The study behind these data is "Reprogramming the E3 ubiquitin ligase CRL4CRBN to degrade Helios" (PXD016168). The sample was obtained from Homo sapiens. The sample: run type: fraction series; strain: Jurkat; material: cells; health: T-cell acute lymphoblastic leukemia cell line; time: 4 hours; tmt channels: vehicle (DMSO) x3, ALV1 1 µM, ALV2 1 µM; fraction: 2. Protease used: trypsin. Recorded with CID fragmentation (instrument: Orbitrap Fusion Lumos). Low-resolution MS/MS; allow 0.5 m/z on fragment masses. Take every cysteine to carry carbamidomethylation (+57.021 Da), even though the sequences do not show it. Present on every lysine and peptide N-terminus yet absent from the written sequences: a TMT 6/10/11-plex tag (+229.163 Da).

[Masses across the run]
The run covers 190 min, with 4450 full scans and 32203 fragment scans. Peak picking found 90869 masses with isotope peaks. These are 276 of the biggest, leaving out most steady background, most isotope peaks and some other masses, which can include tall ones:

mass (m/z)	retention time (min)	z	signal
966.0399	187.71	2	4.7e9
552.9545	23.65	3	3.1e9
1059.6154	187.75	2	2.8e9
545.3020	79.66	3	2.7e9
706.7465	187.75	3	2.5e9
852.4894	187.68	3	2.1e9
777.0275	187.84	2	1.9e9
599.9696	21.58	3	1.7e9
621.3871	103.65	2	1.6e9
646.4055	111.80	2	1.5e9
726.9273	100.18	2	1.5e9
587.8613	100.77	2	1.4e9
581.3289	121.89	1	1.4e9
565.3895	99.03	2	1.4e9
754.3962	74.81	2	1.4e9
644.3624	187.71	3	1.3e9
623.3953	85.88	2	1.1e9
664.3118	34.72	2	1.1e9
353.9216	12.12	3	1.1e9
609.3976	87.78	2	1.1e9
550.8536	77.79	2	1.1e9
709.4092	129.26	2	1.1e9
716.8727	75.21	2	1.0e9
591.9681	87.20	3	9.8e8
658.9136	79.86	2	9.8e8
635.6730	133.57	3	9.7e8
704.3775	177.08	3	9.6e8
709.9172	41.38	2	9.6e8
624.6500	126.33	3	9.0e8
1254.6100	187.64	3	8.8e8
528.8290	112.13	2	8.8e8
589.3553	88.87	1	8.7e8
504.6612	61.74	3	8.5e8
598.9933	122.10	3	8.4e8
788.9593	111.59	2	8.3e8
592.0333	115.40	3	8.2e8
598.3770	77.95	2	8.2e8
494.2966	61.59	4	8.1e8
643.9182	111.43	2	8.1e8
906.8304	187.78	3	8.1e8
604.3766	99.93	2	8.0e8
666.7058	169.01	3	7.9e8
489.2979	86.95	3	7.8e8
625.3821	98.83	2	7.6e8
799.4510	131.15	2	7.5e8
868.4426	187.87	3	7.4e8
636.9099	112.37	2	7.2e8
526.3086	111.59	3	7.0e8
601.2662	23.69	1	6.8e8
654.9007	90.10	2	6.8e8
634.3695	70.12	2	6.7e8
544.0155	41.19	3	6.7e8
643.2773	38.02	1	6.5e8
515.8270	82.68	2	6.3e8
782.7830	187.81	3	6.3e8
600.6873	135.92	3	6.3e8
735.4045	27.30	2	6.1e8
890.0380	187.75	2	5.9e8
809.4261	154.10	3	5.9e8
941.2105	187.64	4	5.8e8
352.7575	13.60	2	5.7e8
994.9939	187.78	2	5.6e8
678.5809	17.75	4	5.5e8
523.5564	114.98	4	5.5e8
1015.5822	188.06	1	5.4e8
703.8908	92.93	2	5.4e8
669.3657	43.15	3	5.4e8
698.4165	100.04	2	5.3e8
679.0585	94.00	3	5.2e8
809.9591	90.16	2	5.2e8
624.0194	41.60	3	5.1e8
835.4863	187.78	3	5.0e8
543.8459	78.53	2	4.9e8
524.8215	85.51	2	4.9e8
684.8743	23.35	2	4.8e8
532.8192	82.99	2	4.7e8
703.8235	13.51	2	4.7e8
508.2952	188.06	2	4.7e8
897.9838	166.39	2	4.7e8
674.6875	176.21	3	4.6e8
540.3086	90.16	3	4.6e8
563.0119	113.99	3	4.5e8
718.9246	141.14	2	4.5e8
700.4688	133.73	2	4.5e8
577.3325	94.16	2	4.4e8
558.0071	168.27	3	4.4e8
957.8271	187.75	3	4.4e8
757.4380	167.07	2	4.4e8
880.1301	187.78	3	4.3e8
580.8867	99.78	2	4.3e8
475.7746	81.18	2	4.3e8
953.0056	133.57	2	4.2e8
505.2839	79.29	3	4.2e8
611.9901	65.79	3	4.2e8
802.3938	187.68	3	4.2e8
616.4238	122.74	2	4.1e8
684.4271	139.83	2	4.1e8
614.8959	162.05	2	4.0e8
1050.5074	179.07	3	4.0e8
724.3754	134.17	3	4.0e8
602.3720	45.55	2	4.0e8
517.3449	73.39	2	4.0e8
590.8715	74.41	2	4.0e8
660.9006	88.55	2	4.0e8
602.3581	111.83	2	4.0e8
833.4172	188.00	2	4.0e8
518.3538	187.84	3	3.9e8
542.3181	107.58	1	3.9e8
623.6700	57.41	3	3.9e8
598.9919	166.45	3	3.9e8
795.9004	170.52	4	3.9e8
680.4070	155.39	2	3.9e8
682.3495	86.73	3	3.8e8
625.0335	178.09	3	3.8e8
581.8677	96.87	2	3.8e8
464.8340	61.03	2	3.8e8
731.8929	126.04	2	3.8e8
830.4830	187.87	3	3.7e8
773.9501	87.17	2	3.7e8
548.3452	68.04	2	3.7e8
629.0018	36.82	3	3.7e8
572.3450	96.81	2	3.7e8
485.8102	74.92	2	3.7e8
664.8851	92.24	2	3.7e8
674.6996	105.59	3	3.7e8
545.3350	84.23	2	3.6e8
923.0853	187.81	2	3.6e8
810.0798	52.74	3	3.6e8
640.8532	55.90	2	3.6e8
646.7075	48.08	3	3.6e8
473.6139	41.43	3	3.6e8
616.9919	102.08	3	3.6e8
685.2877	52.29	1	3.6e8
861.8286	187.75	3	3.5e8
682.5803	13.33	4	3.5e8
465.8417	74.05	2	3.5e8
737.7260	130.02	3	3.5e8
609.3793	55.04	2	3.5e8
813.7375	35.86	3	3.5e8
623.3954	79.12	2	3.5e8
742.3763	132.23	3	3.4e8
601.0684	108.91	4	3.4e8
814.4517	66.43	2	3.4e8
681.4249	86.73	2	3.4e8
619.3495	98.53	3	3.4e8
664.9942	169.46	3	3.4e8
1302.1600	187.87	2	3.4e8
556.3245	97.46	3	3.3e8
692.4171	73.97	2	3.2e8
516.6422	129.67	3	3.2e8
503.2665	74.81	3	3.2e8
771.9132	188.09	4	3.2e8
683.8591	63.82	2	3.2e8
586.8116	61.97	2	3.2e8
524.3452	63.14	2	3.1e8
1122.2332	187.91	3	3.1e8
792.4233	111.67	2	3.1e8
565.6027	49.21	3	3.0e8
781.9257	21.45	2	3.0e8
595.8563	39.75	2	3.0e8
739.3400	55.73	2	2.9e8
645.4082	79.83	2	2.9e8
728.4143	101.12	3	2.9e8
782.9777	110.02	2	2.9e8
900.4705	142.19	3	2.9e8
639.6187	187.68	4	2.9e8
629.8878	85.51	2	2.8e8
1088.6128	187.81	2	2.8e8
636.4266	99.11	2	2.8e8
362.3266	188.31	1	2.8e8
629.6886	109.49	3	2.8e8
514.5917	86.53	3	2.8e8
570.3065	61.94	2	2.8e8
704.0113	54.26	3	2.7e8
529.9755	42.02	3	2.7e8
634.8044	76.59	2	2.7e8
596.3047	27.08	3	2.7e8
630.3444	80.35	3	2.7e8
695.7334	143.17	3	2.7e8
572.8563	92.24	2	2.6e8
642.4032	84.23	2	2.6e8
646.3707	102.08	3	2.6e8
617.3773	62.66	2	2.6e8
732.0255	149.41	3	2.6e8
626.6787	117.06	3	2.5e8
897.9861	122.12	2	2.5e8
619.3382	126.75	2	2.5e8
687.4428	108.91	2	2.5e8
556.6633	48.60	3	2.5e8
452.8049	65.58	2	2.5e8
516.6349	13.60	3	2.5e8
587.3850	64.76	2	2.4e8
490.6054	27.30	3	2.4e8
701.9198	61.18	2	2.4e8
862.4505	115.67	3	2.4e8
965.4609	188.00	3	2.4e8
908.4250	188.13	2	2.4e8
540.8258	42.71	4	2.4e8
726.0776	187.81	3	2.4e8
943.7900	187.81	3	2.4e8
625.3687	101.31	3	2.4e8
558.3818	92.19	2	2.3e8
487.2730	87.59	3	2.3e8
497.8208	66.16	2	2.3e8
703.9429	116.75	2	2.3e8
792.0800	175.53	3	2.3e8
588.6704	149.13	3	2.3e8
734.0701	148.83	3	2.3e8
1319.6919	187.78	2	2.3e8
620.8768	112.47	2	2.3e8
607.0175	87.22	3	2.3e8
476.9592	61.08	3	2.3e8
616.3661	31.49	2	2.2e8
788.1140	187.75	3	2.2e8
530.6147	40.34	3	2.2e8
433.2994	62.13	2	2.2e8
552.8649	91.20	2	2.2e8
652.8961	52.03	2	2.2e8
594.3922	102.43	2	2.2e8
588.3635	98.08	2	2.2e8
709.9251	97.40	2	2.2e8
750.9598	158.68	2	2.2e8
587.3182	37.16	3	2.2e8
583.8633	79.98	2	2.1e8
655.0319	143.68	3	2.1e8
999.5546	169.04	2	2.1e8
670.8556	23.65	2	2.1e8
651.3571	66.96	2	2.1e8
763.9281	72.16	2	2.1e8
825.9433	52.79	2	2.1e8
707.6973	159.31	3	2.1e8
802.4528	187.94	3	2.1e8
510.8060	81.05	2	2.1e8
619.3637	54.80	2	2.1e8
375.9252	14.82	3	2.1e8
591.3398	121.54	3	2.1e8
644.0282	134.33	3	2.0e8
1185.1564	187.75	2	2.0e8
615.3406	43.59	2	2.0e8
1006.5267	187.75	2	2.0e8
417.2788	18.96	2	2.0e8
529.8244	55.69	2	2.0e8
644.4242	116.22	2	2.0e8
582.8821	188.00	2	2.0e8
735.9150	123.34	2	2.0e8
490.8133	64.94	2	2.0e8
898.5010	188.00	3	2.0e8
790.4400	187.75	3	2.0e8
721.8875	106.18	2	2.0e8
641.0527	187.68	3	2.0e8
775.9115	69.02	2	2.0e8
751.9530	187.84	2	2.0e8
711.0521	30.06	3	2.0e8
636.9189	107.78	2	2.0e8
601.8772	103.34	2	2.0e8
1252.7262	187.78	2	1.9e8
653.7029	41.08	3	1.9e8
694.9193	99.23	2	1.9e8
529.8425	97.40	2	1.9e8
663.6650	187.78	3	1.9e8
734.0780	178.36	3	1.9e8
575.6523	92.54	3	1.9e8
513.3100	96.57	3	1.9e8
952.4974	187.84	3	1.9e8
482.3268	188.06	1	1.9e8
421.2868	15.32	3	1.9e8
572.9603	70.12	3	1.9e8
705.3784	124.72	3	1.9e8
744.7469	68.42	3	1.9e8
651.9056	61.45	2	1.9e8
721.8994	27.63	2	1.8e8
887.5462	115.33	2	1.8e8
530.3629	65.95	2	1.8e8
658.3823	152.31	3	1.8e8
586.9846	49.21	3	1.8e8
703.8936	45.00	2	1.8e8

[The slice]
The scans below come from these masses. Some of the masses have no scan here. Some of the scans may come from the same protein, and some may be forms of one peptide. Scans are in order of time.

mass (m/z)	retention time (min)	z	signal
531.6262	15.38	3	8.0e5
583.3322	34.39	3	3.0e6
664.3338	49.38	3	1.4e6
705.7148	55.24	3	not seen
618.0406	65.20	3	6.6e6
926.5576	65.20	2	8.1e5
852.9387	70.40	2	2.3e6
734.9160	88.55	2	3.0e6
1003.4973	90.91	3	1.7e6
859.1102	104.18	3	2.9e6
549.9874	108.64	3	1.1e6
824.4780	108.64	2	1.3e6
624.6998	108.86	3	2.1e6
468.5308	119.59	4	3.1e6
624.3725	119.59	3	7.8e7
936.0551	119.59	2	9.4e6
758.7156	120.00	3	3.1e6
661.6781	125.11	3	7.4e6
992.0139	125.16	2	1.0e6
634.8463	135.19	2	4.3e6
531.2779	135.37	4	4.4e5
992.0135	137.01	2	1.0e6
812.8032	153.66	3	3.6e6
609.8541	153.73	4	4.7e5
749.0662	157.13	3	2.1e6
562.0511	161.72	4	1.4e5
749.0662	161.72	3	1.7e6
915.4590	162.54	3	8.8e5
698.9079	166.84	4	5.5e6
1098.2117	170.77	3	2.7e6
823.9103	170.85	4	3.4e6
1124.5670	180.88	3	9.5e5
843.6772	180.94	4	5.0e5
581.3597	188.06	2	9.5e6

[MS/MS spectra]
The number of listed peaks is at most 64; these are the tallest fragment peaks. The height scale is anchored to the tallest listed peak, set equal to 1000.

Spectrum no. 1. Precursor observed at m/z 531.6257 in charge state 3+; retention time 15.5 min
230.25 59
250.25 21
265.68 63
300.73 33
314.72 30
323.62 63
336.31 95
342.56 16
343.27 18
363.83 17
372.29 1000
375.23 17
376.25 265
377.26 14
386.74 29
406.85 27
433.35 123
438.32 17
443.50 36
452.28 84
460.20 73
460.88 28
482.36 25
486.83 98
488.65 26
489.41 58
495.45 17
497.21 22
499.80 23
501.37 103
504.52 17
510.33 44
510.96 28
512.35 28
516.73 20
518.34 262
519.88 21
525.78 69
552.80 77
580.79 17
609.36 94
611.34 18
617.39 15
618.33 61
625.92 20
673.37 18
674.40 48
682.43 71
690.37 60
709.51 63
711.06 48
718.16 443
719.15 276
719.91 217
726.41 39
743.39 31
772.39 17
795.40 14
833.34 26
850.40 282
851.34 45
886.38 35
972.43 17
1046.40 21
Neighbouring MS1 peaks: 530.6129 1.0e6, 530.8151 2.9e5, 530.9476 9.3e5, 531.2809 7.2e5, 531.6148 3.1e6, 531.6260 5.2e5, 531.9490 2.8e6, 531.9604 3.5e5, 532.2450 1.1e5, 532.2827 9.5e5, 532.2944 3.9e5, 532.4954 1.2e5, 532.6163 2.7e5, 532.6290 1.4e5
Peptide call: HGGQYM(ox)GQLK
Posterior probability: 0.90
Assigned peaks: y1 = 376.25; y2 = 489.41; y4 = 674.40; b5 = 772.39; b5++ = 386.74; b6++ = 460.20; b8++ = 552.80; b4 or b9++ = 609.36; y1 M+1 = 377.26

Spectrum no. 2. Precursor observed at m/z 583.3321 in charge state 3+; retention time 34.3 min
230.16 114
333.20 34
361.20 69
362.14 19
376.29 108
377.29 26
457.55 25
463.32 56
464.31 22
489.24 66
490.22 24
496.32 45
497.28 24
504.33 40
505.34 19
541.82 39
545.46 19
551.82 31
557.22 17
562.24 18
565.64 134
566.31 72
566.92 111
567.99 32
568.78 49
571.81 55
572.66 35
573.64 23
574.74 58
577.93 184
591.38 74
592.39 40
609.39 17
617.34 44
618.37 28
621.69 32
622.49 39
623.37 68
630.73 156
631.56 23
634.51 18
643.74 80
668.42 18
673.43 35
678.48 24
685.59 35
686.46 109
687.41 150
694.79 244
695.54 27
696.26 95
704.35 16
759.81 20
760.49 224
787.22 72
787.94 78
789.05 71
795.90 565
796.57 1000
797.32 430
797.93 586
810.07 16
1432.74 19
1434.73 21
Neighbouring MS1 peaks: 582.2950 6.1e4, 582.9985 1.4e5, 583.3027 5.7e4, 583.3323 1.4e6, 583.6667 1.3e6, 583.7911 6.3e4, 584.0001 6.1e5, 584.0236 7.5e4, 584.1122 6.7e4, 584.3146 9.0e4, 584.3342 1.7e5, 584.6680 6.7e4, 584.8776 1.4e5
Peptide call: unassigned

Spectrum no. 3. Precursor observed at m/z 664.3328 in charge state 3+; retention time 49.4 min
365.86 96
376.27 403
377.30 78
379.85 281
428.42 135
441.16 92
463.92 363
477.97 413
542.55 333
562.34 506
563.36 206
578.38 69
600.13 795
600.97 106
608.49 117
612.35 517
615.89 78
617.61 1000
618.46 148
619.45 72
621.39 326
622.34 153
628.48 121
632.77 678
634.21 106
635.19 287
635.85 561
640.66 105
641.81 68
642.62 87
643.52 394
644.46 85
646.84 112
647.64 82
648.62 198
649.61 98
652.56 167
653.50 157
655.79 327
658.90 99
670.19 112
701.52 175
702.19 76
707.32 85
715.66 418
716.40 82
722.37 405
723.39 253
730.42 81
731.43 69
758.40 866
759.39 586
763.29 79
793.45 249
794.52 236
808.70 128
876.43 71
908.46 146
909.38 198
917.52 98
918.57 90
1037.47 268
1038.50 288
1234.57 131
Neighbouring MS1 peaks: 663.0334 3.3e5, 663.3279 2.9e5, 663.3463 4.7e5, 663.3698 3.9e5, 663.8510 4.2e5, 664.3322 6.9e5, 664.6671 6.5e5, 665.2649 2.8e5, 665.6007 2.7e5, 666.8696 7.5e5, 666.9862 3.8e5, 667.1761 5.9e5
Peptide call: NNYHPVEDACWK
Posterior probability: 0.99
Assigned peaks: y1 = 376.27; y2 = 562.34; y3 = 722.37; y4 = 793.45; y5 = 908.46; y6 = 1037.47; y8++ = 617.61; b3 = 621.39; b4 = 758.40; b4++ = 379.85; b5++ = 428.42; b6++ = 477.97; b7++ = 542.55; b8++ = 600.13; b9++ = 635.19; b10++ = 715.66; b11++ = 808.70; y8-H2O++ = 608.49; a4 = 730.42; y1 M+1 = 377.30; y2 M+1 = 563.36; b3 M+1 = 622.34

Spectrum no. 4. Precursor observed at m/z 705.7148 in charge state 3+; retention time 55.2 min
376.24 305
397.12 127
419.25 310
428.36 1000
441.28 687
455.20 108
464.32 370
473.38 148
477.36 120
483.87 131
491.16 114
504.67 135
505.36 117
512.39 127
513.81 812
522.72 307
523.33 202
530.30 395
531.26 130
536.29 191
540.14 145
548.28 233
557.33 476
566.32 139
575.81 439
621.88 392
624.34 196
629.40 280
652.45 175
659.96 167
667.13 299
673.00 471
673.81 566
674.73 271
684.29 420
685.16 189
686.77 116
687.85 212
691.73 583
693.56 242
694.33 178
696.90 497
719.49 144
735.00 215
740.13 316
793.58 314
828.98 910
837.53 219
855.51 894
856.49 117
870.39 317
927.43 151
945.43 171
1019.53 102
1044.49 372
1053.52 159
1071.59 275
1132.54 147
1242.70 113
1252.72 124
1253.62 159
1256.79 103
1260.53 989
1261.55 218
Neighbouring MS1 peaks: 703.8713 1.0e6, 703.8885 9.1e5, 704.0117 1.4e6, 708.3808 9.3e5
Peptide call: unknown

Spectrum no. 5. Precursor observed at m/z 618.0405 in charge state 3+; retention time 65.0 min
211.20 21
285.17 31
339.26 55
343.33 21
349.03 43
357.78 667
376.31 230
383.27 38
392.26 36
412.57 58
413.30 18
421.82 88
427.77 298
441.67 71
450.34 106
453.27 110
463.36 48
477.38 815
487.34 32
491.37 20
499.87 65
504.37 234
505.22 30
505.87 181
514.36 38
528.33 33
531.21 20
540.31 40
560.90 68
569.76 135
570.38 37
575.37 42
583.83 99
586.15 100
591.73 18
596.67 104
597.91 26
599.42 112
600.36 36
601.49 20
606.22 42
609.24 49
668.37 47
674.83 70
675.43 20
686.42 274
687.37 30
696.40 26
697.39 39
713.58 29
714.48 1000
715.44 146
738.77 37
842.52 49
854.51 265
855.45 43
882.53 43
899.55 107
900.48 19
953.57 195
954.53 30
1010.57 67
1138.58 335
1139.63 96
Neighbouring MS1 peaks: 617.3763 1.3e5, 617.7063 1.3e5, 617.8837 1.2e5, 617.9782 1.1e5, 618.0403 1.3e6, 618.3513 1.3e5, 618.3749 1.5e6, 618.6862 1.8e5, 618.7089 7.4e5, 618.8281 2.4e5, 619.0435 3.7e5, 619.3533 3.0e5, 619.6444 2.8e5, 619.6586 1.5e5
Peptide call: QVAASPAVGQPLQK
Posterior probability: 0.99
Assigned peaks: y1 = 376.31; y2 = 504.37; y4 = 714.48; y4++ = 357.78; y5 = 842.52; y5++ = 421.82; y6 = 899.55; y6++ = 450.34; y7++ = 499.87; y9++ = 583.83; b3 = 528.33; b4 = 599.42; b5 = 686.42; b7 = 854.51; b7++ = 427.77; b8 = 953.57; b8++ = 477.38; b9 = 1010.57; b9++ = 505.87; b10 = 1138.58; b10++ = 569.76; y2-NH3 = 487.34; y6-NH3 = 882.53; b5-H2O = 668.37; b10-H2O++ = 560.90; y2 M+1 = 505.22; b5 M+1 = 687.37; y4 M+1 = 715.44; b7 M+1 = 855.45; y6 M+1 = 900.48; b8 M+1 = 954.53; b10 M+1 = 1139.63

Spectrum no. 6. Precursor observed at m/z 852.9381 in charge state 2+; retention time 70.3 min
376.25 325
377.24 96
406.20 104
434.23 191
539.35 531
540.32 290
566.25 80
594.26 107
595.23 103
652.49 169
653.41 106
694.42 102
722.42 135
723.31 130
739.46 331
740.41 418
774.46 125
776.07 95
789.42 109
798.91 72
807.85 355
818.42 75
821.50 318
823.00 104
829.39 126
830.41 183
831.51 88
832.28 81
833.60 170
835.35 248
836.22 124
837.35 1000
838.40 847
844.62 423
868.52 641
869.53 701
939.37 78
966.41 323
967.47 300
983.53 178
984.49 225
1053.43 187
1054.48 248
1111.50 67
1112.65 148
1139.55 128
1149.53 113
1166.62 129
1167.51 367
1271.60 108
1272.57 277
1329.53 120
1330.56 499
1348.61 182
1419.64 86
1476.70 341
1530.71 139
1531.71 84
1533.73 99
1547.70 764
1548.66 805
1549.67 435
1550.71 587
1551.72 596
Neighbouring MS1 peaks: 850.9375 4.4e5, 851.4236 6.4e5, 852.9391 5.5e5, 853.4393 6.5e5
Peptide call: GFCQDESIYK
Posterior probability: 0.99
Assigned peaks: y1 = 376.25; y2 = 539.35; y3 = 652.49; y4 = 739.46; y5 = 868.52; y6 = 983.53; y7 = 1111.50; y8 = 1271.60; b2 = 434.23; b3 = 594.26; b5 = 837.35; b6 = 966.41; b7 = 1053.43; b8 = 1166.62; b9 = 1329.53; b8-NH3 = 1149.53; a2 = 406.20; a3 = 566.25; a4 = 694.42; b4 or y4-NH3 = 722.42; y1 M+1 = 377.24

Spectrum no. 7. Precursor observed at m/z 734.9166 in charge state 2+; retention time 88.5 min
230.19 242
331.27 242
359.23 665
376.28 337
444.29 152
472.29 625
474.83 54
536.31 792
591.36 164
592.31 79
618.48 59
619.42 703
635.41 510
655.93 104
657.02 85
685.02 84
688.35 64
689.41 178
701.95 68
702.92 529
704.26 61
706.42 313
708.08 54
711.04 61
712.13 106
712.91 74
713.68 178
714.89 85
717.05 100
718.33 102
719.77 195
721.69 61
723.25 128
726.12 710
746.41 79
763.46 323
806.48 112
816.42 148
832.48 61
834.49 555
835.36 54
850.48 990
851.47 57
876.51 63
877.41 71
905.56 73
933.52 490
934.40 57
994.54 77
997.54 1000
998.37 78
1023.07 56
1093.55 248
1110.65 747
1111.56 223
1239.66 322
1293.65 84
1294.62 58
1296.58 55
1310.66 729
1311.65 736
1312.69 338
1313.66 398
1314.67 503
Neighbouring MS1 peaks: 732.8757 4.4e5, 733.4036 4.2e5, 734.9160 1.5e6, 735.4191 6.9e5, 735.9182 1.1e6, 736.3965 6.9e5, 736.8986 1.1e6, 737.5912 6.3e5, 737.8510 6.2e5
Peptide call: ELFSQVCK
Posterior probability: 0.99
Assigned peaks: y1 = 376.28; y2 = 536.31; y3 = 635.41; y4 = 763.46; y5 = 850.48; y6 = 997.54; y7 = 1110.65; b1 = 359.23; b2 = 472.29; b3 = 619.42; b4 = 706.42; b5 = 834.49; b6 = 933.52; b7 = 1093.55; y3-NH3 = 618.48; y4-NH3 = 746.41; y5-H2O = 832.48; b4-H2O = 688.35; b4-NH3 = 689.41; b5-H2O = 816.42; a1 = 331.27; a2 = 444.29; a3 = 591.36; a5 = 806.48; a6 = 905.56; prec-H2O++ = 726.12; b5 M+1 = 835.36; y5 M+1 = 851.47; b6 M+1 = 934.40; y6 M+1 = 998.37; y7 M+1 = 1111.56

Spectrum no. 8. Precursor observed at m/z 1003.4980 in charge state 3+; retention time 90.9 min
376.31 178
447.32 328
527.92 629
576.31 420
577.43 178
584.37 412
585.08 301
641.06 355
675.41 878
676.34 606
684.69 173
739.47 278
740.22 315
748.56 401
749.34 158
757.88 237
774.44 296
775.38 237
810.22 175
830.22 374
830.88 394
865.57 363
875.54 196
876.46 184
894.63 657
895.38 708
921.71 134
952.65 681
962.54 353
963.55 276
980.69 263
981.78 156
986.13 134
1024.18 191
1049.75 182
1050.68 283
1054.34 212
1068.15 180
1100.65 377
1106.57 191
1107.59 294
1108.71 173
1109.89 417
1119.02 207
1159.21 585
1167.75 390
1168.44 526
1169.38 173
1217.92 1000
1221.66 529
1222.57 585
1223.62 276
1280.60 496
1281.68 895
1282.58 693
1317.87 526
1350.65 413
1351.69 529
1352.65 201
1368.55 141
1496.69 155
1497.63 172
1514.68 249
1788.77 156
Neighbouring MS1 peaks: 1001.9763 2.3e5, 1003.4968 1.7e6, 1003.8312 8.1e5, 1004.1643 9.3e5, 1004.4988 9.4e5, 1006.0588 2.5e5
Peptide call: HEQADEDLLSQYEN(deam)GSSTVVEAK
Posterior probability: 0.95
Assigned peaks: y1 = 376.31; y2 = 447.32; y3 = 576.31; y4 = 675.41; y5 = 774.44; y6 = 875.54; y7 = 962.54; y8 = 1049.75; y9 = 1106.57; y10 = 1221.66; y11 = 1350.65; y12++ = 757.88; y15++ = 921.71; b5 = 810.22; b7 = 1054.34; b7++ = 527.92; b8++ = 584.37; b9 = 1280.60; b9++ = 641.06; b11++ = 748.56; b12++ = 830.22; b13++ = 894.63; b15++ = 980.69; b16++ = 1024.18; b19++ = 1167.75; b21++ = 1281.68; y12-NH3 = 1496.69; b11-H2O++ = 739.47; y3 M+1 = 577.43; y7 M+1 = 963.55; y12-NH3 M+1 = 1497.63

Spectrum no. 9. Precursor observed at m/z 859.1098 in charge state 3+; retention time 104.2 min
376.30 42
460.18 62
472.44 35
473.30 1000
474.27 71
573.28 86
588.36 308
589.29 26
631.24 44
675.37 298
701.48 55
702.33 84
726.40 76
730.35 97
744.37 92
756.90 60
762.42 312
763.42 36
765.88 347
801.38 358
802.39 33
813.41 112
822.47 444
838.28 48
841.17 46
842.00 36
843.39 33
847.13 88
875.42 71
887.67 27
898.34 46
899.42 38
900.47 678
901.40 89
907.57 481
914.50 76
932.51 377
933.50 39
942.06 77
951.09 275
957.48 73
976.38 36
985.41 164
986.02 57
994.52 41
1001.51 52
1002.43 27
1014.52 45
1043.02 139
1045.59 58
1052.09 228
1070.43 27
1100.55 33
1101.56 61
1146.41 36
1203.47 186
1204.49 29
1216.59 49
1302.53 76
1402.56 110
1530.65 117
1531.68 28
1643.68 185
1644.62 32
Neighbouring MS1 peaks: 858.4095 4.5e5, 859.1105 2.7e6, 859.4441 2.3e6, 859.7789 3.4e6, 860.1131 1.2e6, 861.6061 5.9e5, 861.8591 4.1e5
Peptide call: EDVEVVGGSDGEGAIGLSSDPK
Posterior probability: 0.99
Assigned peaks: y1 = 376.30; y2 = 473.30; y3 = 588.36; y4 = 675.37; y5 = 762.42; y6 = 875.42; y7 = 932.51; y8 = 1045.59; b3 = 573.28; b4 = 702.33; b5 = 801.38; b6 = 900.47; b7 = 957.48; b8 = 1014.52; b9 = 1101.56; b10 = 1216.59; b12 = 1402.56; b13++ = 730.35; b14 = 1530.65; b14++ = 765.88; b15 = 1643.68; b15++ = 822.47; b17++ = 907.57; b18++ = 951.09; b19++ = 994.52; y5-H2O = 744.37; y7-H2O = 914.50; b14-H2O++ = 756.90; b15-H2O++ = 813.41; b18-H2O++ = 942.06; b19-H2O++ = 985.41; y3 M+1 = 589.29; y5 M+1 = 763.42; b5 M+1 = 802.39; b6 M+1 = 901.40; y7 M+1 = 933.50; b14 M+1 = 1531.68; b15 M+1 = 1644.62

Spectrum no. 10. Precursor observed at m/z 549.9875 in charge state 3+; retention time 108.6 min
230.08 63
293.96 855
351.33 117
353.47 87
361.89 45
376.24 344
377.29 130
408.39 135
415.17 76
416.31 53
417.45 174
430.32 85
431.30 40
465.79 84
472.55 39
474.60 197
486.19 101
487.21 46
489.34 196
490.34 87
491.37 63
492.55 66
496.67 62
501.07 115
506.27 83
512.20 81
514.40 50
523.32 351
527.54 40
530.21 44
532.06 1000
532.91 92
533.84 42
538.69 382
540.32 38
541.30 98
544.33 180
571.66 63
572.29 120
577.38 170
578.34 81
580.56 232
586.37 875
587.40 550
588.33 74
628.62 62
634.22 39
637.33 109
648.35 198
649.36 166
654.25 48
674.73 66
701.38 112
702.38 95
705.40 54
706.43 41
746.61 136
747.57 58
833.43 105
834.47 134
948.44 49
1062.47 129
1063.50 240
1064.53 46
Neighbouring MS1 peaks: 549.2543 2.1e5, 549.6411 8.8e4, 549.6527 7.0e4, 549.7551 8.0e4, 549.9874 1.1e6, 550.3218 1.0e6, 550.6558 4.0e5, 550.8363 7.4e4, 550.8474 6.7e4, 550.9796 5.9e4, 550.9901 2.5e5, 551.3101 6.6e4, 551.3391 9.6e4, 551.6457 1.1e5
Peptide call: SIFAGQNDPLK
Posterior probability: 0.99
Assigned peaks: y1 = 376.24; y2 = 489.34; y3 = 586.37; y3++ = 293.96; y4 = 701.38; y4++ = 351.33; y7++ = 501.07; b2 = 430.32; b3 = 577.38; b4 = 648.35; b5 = 705.40; b5++ = 353.47; b6 = 833.43; b6++ = 417.45; b7++ = 474.60; b8 = 1062.47; b8++ = 532.06; b9++ = 580.56; b10++ = 637.33; y5++ or b6-H2O++ = 408.39; prec-H2O+++ = 544.33; y2 M+1 = 490.34; b3 M+1 = 578.34

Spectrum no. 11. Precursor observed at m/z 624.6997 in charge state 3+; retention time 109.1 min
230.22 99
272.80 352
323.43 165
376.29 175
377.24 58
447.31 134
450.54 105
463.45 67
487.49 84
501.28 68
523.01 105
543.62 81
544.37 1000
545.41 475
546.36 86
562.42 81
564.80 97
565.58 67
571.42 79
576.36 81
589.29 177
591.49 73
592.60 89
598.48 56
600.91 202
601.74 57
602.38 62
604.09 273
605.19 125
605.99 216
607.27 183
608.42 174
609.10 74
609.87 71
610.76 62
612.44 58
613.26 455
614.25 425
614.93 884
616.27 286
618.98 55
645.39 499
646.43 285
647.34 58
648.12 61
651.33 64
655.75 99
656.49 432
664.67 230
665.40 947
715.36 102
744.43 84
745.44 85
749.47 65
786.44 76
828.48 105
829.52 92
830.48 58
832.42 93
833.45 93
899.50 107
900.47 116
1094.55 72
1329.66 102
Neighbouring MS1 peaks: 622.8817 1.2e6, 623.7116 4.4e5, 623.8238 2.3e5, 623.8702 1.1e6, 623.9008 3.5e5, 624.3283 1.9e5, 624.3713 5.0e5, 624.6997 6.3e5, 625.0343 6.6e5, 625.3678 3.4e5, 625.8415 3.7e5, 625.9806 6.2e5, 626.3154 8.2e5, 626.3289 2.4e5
Peptide call: DGVLTLANN(deam)VTPAK
Posterior probability: 0.55
Could also be: DGVLTLAN(deam)NVTPAK (prob. 0.40)
Assigned peaks (best match): y1 = 376.29; y2 = 447.31; y3 = 544.37; y3++ = 272.80; y4 = 645.39; y4++ = 323.43; y5 = 744.43; y7++ = 487.49; y8++ = 523.01; b3 = 501.28; b5 = 715.36; b6 = 828.48; b7 = 899.50; b7++ = 450.54; b9++ = 564.80; prec-H2O+++ = 618.98; y1 M+1 = 377.24; y3 M+1 = 545.41

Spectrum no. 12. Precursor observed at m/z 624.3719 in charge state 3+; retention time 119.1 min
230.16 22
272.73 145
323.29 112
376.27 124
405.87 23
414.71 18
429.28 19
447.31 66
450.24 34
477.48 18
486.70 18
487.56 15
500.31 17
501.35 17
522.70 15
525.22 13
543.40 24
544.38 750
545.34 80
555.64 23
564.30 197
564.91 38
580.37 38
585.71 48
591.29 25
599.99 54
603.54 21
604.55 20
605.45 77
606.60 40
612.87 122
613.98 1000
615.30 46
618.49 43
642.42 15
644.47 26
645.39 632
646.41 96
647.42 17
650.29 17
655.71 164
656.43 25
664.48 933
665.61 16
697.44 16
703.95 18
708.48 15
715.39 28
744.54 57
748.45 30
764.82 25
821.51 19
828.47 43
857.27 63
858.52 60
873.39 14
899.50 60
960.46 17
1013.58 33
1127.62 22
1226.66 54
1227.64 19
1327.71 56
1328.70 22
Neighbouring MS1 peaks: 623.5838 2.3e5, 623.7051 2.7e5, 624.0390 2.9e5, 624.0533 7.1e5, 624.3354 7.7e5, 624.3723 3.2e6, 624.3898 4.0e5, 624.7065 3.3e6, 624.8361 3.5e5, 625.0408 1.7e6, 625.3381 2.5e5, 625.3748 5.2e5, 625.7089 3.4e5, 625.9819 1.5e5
Peptide call: DGVLTLANNVTPAK
Posterior probability: 0.99
Assigned peaks: y1 = 376.27; y2 = 447.31; y3 = 544.38; y3++ = 272.73; y4 = 645.39; y4++ = 323.29; y5 = 744.54; y6 = 858.52; b5 = 715.39; b6 = 828.47; b7 = 899.50; b7++ = 450.24; b8 = 1013.58; b9 = 1127.62; b9++ = 564.30; b10 = 1226.66; b10++ = 613.98; b11 = 1327.71; b11++ = 664.48; b13++ = 748.45; b11-H2O++ or b11-NH3++ = 655.71; y3 M+1 = 545.34; y4 M+1 = 646.41; b10 M+1 = 1227.64; b11 M+1 = 1328.70

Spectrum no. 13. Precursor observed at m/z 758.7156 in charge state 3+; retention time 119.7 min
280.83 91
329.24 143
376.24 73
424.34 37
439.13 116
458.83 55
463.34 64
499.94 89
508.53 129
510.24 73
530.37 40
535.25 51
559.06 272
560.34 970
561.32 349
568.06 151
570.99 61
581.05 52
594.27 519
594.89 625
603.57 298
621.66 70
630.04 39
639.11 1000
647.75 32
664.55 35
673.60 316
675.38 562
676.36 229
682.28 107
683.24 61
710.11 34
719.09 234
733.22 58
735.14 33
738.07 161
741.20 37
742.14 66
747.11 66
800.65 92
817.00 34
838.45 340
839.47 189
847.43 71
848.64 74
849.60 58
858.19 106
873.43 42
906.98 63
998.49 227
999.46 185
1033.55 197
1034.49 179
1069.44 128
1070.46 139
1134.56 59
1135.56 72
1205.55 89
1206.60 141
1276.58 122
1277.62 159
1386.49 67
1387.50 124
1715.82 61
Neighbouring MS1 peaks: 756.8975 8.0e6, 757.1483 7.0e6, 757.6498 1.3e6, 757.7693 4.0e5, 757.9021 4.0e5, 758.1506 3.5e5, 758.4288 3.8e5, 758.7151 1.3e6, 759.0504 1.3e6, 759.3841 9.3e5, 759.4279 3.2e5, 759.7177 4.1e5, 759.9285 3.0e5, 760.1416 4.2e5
Peptide call: VPCNFSVTAACYDPSK
Posterior probability: 0.99
Assigned peaks: y1 = 376.24; y2 = 463.34; y3 = 560.34; y3++ = 280.83; y4 = 675.38; y5 = 838.45; y6 = 998.49; y6++ = 499.94; y7 = 1069.44; y7++ = 535.25; y8++ = 570.99; b1 = 329.24; b5 = 847.43; b7 = 1033.55; b8 = 1134.56; b8++ = 568.06; b9 = 1205.55; b9++ = 603.57; b10 = 1276.58; b10++ = 639.11; b11++ = 719.09; b12++ = 800.65; b13++ = 858.19; b4-H2O = 682.28; b8-H2O++ = 559.06; b9-H2O++ = 594.27; b10-H2O++ = 630.04; y3 M+1 = 561.32; y4 M+1 = 676.36; b4-H2O M+1 = 683.24; y5 M+1 = 839.47; y6 M+1 = 999.46

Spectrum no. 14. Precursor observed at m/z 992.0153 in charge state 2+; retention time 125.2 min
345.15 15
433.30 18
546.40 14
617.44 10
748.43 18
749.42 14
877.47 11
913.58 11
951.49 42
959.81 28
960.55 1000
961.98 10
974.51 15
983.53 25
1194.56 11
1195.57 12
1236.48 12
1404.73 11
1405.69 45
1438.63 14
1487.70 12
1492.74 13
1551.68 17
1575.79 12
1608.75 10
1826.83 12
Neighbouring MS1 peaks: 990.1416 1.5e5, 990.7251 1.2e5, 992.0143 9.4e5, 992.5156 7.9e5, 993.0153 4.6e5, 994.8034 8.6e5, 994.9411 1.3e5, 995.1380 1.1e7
Peptide call: DM(ox)SPLSETEMALGK
Posterior probability: 0.99
Assigned peaks: y2 = 433.30; y3 = 546.40; y4 = 617.44; y5 = 748.43; y6 = 877.47; b1 = 345.15; y7-H2O = 960.55

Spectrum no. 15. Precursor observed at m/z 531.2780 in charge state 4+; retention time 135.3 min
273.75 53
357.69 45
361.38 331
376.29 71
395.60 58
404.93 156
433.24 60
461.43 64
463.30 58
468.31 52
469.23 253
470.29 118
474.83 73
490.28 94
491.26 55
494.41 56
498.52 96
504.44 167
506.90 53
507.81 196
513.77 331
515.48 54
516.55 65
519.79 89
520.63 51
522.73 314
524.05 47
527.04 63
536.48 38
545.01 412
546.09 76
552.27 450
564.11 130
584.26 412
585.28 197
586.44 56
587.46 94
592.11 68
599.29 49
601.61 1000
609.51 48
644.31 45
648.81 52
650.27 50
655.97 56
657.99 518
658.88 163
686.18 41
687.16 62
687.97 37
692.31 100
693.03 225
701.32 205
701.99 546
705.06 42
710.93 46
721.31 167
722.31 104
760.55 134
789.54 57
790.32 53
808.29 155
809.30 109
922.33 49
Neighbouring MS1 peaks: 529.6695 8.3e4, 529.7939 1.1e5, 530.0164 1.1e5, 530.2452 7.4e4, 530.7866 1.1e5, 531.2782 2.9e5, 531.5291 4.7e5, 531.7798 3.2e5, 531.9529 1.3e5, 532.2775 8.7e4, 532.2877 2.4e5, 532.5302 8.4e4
Peptide call: CRPALCTLLSHDFFR
Posterior probability: 0.99
Assigned peaks: y3 = 469.23; y4 = 584.26; y5 = 721.31; y5++ = 361.38; y6 = 808.29; y6++ = 404.93; y7++ = 461.43; y11++ = 705.06; b7++ = 545.01; b8++ = 601.61; b9++ = 657.99; b10++ = 701.32; b11+++ = 513.77; b12+++ = 552.27; b10-H2O++ = 692.31; y4 M+1 = 585.28

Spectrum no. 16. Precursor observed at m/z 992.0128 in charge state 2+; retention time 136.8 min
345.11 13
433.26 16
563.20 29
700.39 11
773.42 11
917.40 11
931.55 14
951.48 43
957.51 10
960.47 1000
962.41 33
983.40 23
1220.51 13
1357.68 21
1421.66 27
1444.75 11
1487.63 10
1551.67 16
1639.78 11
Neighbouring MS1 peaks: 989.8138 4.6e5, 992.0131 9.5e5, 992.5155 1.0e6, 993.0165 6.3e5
Peptide call: DMSPLSETEM(ox)ALGK
Posterior probability: 0.90
Assigned peaks: y2 = 433.26; b1 = 345.11; b3 = 563.20; b5 = 773.42

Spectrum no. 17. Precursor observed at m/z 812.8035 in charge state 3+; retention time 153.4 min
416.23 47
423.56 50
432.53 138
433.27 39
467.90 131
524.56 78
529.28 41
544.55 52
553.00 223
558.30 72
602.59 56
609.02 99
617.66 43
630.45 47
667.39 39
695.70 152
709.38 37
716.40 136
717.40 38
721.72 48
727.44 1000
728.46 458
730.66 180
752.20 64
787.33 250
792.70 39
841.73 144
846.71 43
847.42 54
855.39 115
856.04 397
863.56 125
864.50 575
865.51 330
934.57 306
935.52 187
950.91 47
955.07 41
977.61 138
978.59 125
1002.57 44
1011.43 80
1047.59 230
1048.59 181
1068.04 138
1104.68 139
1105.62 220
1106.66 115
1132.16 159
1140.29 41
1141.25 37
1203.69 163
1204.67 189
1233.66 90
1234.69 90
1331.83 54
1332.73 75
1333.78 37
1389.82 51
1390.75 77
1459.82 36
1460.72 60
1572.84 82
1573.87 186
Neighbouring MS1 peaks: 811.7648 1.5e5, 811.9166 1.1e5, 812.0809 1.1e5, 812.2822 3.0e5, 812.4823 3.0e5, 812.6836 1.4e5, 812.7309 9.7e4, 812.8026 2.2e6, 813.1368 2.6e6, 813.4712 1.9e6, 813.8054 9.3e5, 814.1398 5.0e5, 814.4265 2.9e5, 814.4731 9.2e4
Peptide call: SLQTGFAIGVQQLHPTLIQR
Posterior probability: 0.99
Assigned peaks: y3 = 416.23; y4 = 529.28; y5 = 630.45; y6 = 727.44; y7 = 864.50; y8 = 977.61; y9 = 1105.62; y10 = 1233.66; y11 = 1332.73; y11++ = 667.39; y12 = 1389.82; y12++ = 695.70; y13++ = 752.20; y14 = 1573.87; b3 = 558.30; b5 = 716.40; b6 = 863.56; b7 = 934.57; b7++ = 467.90; b8 = 1047.59; b9 = 1104.68; b9++ = 553.00; b10 = 1203.69; b10++ = 602.59; b11 = 1331.83; b12 = 1459.82; b12++ = 730.66; b13 = 1572.84; b14++ = 855.39; b18++ = 1068.04; y6-H2O = 709.38; y14++ or b13++ = 787.33; b5 M+1 = 717.40; y6 M+1 = 728.46; y7 M+1 = 865.51; b7 M+1 = 935.52; b8 M+1 = 1048.59; y9 M+1 = 1106.66; y11 M+1 = 1333.78

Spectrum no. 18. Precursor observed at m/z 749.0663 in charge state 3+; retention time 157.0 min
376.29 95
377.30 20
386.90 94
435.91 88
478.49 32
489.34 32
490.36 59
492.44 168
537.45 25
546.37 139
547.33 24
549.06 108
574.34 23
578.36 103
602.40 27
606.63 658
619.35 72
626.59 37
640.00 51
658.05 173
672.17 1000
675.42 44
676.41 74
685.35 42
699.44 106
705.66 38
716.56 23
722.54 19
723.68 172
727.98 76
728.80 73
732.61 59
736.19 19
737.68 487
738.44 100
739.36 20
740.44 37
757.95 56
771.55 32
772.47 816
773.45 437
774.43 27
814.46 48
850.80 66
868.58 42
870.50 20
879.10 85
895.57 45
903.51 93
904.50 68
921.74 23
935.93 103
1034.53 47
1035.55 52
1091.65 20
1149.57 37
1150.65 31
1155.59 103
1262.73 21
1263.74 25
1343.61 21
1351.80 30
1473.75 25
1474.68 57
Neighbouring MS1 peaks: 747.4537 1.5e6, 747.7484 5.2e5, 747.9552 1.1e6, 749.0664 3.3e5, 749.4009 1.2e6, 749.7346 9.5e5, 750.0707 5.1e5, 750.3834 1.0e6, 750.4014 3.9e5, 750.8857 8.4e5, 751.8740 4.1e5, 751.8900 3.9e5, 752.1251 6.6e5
Peptide call: AAVM(ox)HDILDMMPEGIK
Posterior probability: 0.99
Assigned peaks: y1 = 376.29; y2 = 489.34; y3 = 546.37; y4 = 675.42; y5 = 772.47; y5++ = 386.90; y6 = 903.51; y7 = 1034.53; y8 = 1149.57; y9 = 1262.73; y12++ = 814.46; b6 = 870.50; b6++ = 435.91; b7++ = 492.44; b8++ = 549.06; b9++ = 606.63; b10++ = 672.17; b11 = 1473.75; b11++ = 737.68; b15++ = 935.93; b14++ or y13-H2O++ = 879.10; y1 M+1 = 377.30; y3 M+1 = 547.33; y5 M+1 = 773.45; y6 M+1 = 904.50; y8 M+1 = 1150.65

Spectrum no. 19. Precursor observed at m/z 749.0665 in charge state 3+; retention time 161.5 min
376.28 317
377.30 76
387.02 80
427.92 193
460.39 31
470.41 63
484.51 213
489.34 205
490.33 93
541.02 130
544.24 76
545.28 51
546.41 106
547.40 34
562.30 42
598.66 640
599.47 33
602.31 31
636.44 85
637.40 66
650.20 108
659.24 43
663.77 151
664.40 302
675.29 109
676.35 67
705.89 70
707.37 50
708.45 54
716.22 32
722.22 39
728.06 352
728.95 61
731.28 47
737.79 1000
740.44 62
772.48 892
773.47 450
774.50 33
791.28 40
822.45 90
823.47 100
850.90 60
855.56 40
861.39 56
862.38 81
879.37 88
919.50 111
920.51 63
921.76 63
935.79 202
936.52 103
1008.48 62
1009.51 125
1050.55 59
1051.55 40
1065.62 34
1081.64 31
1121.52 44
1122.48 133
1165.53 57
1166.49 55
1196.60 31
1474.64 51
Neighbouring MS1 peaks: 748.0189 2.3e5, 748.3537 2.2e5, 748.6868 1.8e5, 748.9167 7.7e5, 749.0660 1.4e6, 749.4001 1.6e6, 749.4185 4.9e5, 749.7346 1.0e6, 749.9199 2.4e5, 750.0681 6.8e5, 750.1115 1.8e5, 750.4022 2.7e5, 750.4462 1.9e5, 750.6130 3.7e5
The same precursor as scan 18, but 5 min later. A modification may sit on another residue here, which would move the fragments between the two sites. Shared peaks include that scan's b11++, b15++, y1, y2, y3, y4, y5 and y5++.
Peptide call: AAVMHDILDMM(ox)PEGIK
Posterior probability: 0.99
Assigned peaks: y1 = 376.28; y2 = 489.34; y3 = 546.41; y4 = 675.29; y5 = 772.48; y5++ = 387.02; y6 = 919.50; y6++ = 460.39; y7 = 1050.55; y8 = 1165.53; y12++ = 822.45; b4 = 602.31; b6++ = 427.92; b7++ = 484.51; b8++ = 541.02; b9++ = 598.66; b10++ = 663.77; b11++ = 737.79; b15++ = 935.79; y1 M+1 = 377.30; y3 M+1 = 547.40; y5 M+1 = 773.47; y6 M+1 = 920.51; y7 M+1 = 1051.55

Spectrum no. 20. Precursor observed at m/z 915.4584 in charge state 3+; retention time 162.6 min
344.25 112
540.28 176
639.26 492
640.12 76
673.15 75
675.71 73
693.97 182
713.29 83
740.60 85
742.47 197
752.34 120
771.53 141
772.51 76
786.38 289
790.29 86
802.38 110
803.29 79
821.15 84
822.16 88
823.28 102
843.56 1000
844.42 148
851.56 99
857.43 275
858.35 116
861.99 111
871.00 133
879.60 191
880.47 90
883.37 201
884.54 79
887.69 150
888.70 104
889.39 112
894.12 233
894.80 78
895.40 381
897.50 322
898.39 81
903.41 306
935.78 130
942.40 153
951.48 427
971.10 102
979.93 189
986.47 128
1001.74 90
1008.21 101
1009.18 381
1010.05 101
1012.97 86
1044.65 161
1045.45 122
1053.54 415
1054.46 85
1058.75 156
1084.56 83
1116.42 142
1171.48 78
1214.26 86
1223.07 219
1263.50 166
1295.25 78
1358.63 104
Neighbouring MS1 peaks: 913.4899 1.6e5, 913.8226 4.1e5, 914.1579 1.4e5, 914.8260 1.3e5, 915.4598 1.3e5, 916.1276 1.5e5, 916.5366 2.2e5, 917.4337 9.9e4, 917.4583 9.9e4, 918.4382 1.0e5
Peptide call: LQASLTPGSSNTGSDLEAFSDHPAI
Posterior probability: 0.99
Assigned peaks: y6 = 639.26; y7 = 786.38; y8 = 857.43; y9 = 986.47; y13 = 1358.63; y19++ = 951.48; y21++ = 1058.75; b5 = 742.47; b6 = 843.56; b9 = 1084.56; b10 = 1171.48; b12++ = 693.97; b18++ = 979.93; b19++ = 1053.54; b22++ = 1223.07; b16-H2O++ = 871.00; b18-H2O++ = 971.10; b19-H2O++ = 1044.65; b22-H2O++ = 1214.26; y6 M+1 = 640.12; b6 M+1 = 844.42; y8 M+1 = 858.35

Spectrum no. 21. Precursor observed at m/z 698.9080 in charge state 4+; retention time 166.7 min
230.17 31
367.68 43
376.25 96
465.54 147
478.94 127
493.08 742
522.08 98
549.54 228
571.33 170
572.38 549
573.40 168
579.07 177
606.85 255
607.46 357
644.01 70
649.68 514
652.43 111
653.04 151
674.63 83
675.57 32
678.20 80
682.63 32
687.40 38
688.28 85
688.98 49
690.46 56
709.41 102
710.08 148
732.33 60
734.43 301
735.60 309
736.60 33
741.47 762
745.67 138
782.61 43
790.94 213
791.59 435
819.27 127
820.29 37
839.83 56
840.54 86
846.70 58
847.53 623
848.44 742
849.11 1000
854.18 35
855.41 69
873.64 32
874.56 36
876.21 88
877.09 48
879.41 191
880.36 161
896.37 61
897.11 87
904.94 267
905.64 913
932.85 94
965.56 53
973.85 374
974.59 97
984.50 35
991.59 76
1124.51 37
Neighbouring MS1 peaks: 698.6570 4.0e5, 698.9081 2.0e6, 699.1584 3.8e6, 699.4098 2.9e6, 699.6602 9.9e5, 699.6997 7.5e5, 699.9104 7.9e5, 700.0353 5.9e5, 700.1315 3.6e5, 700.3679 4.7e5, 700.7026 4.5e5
Peptide call: NLNYLHLDYNFNLKPVK
Posterior probability: 0.99
Assigned peaks: y1 = 376.25; y3 = 572.38; y4++ = 465.54; y5++ = 522.08; y6++ = 579.07; y7++ = 652.43; y8++ = 709.41; y9++ = 790.94; y10++ = 848.44; y11++ = 904.94; y12++ = 973.85; y12+++ = 649.68; b3 = 571.33; b4 = 734.43; b5 = 847.53; b6 = 984.50; b6++ = 493.08; b7++ = 549.54; b8++ = 606.85; b9++ = 688.28; b10++ = 745.67; b11++ = 819.27; b12++ = 876.21; b13++ = 932.85; b14+++ or y14+++ = 741.47; y3 M+1 = 573.40

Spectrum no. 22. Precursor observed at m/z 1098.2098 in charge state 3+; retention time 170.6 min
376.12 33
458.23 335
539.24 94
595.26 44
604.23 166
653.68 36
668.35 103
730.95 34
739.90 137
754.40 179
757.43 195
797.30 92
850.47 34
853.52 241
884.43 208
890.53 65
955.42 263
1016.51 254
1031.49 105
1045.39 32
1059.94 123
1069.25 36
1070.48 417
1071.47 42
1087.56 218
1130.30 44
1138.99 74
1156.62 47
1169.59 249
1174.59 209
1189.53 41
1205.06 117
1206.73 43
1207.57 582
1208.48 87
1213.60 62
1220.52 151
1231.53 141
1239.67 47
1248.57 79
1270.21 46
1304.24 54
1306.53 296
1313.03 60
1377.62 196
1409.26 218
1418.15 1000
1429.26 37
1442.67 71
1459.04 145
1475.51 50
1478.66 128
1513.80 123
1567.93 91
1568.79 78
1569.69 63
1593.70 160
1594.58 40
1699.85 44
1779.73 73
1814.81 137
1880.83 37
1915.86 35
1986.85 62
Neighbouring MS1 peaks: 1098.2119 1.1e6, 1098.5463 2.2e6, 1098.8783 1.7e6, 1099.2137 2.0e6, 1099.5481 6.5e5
Peptide call: LDPAQVYASGPNAWDTAVHDASEEYK
Posterior probability: 0.99
Assigned peaks: y1 = 376.12; y2 = 539.24; y3 = 668.35; y4 = 797.30; y5 = 884.43; y6 = 955.42; y7 = 1070.48; y8 = 1207.57; y8++ = 604.23; y9 = 1306.53; y10 = 1377.62; y11 = 1478.66; y11++ = 739.90; y12 = 1593.70; y13 = 1779.73; y13++ = 890.53; y16++ = 1031.49; y17++ = 1059.94; y19++ = 1138.99; y20++ = 1220.52; y21++ = 1270.21; y24++ = 1418.15; y25++ = 1475.51; b2 = 458.23; b5 = 754.40; b6 = 853.52; b7 = 1016.51; b8 = 1087.56; b9 = 1174.59; b10 = 1231.53; b12 = 1442.67; b13 = 1513.80; b13++ = 757.43; b14 = 1699.85; b14++ = 850.47; b15 = 1814.81; b16 = 1915.86; b17 = 1986.85; b20++ = 1169.59; b21++ = 1205.06; b22++ = 1248.57; b23++ = 1313.03; b25++ = 1459.04; y8-H2O = 1189.53; y24-H2O++ = 1409.26; b9-H2O = 1156.62; b10-H2O = 1213.60; b22-H2O++ = 1239.67; b23-H2O++ = 1304.24; y7 M+1 = 1071.47; y8 M+1 = 1208.48; y12 M+1 = 1594.58

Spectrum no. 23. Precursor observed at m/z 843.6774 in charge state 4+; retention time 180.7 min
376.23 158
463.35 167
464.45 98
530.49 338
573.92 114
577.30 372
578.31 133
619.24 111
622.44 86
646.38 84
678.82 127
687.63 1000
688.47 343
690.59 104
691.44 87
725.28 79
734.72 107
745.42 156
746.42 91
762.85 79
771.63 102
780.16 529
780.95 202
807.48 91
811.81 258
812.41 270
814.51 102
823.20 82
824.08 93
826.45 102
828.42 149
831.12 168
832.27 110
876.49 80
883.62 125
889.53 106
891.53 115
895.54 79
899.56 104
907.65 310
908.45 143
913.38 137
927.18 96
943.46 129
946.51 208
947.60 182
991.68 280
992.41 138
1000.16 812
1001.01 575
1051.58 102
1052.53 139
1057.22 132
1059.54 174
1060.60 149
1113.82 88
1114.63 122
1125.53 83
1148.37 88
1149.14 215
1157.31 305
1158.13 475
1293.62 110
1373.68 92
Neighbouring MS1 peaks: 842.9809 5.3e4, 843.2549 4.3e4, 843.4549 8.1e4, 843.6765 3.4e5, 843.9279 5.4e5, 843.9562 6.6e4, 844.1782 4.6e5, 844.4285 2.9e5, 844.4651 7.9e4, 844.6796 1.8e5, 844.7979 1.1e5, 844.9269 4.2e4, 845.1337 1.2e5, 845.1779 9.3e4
Peptide call: TLSDVSNISNINASCVSESICNSLNSK
Posterior probability: 0.99
Assigned peaks: y1 = 376.23; y2 = 463.35; y3 = 577.30; y6 = 891.53; y7 = 1051.58; y14++ = 907.65; y16++ = 1000.16; y18++ = 1113.82; y19++ = 1157.31; b4 = 646.38; b5 = 745.42; b7 = 946.51; b8 = 1059.54; b8++ = 530.49; b11 = 1373.68; b11++ = 687.63; b13++ = 780.16; y11-H2O++ = 725.28; b14-H2O++ or b6-H2O = 814.51; y3 M+1 = 578.31; b5 M+1 = 746.42; b8 M+1 = 1060.60

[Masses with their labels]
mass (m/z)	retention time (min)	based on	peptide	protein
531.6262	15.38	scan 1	HGGQYM(ox)GQLK	TOPBP1
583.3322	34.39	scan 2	no label	-
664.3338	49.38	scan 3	NNYHPVEDACWK	LIG1
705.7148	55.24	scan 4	no label	-
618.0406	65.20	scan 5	QVAASPAVGQPLQK	TOPBP1
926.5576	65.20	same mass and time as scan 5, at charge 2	QVAASPAVGQPLQK	TOPBP1
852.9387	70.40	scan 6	GFCQDESIYK	TOPBP1
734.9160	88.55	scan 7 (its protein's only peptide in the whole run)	ELFSQVCK	USP16 (rests on one peptide)
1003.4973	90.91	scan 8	HEQADEDLLSQYEN(deam)GSSTVVEAK	TOPBP1
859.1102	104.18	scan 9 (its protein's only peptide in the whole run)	EDVEVVGGSDGEGAIGLSSDPK	CDC26 (rests on one peptide)
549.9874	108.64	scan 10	SIFAGQNDPLK	MAP4
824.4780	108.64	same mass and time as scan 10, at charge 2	SIFAGQNDPLK	MAP4
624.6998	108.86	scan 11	DGVLTLANN(deam)VTPAK (site uncertain)	MAP4
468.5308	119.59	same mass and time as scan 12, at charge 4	DGVLTLANNVTPAK	MAP4
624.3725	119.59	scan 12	DGVLTLANNVTPAK	MAP4
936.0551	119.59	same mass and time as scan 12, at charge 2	DGVLTLANNVTPAK	MAP4
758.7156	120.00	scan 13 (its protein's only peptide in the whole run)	VPCNFSVTAACYDPSK	DBR1 (rests on one peptide)
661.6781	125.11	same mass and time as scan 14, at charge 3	DM(ox)SPLSETEMALGK	MAP4
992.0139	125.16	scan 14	DM(ox)SPLSETEMALGK	MAP4
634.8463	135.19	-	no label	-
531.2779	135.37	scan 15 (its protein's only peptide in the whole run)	CRPALCTLLSHDFFR	SCYL3 (rests on one peptide)
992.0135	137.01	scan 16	DMSPLSETEM(ox)ALGK	MAP4
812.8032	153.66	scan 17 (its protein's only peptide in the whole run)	SLQTGFAIGVQQLHPTLIQR	RBM38 (rests on one peptide)
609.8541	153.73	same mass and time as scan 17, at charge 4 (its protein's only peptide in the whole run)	SLQTGFAIGVQQLHPTLIQR	RBM38 (rests on one peptide)
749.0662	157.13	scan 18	AAVM(ox)HDILDMMPEGIK	PRPF8
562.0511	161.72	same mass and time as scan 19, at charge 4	AAVMHDILDMM(ox)PEGIK	PRPF8
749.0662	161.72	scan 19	AAVMHDILDMM(ox)PEGIK	PRPF8
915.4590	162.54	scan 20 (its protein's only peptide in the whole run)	LQASLTPGSSNTGSDLEAFSDHPAI	CIPC (rests on one peptide)
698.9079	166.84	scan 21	NLNYLHLDYNFNLKPVK	PRPF8
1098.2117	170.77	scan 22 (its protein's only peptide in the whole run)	LDPAQVYASGPNAWDTAVHDASEEYK	TMEM222 (rests on one peptide)
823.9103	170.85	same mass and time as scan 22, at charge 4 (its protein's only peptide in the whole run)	LDPAQVYASGPNAWDTAVHDASEEYK	TMEM222 (rests on one peptide)
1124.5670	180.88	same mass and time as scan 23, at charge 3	TLSDVSNISNINASCVSESICNSLNSK	TOPBP1
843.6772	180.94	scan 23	TLSDVSNISNINASCVSESICNSLNSK	TOPBP1
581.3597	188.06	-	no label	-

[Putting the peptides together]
- Scans 1, 5, 6, 8 and 23: 5 peptides of DNA topoisomerase 2-binding protein 1 (TOPBP1, Q92547). These scans cover residues 225-234, 274-283, 310-336, 483-505 and 801-814 of its 1522 residues.
- Scans 10, 11, 12, 14 and 16: 3 peptides of Microtubule-associated protein 4 (MAP4, P27816). These scans cover residues 163-173, 505-518 and 561-574 of its 1152 residues.
- Scans 18, 19 and 21: 2 peptides of Pre-mRNA-processing-splicing factor 8 (PRPF8, Q6P2Q9). These scans cover residues 512-528 and 687-702 of its 2335 residues.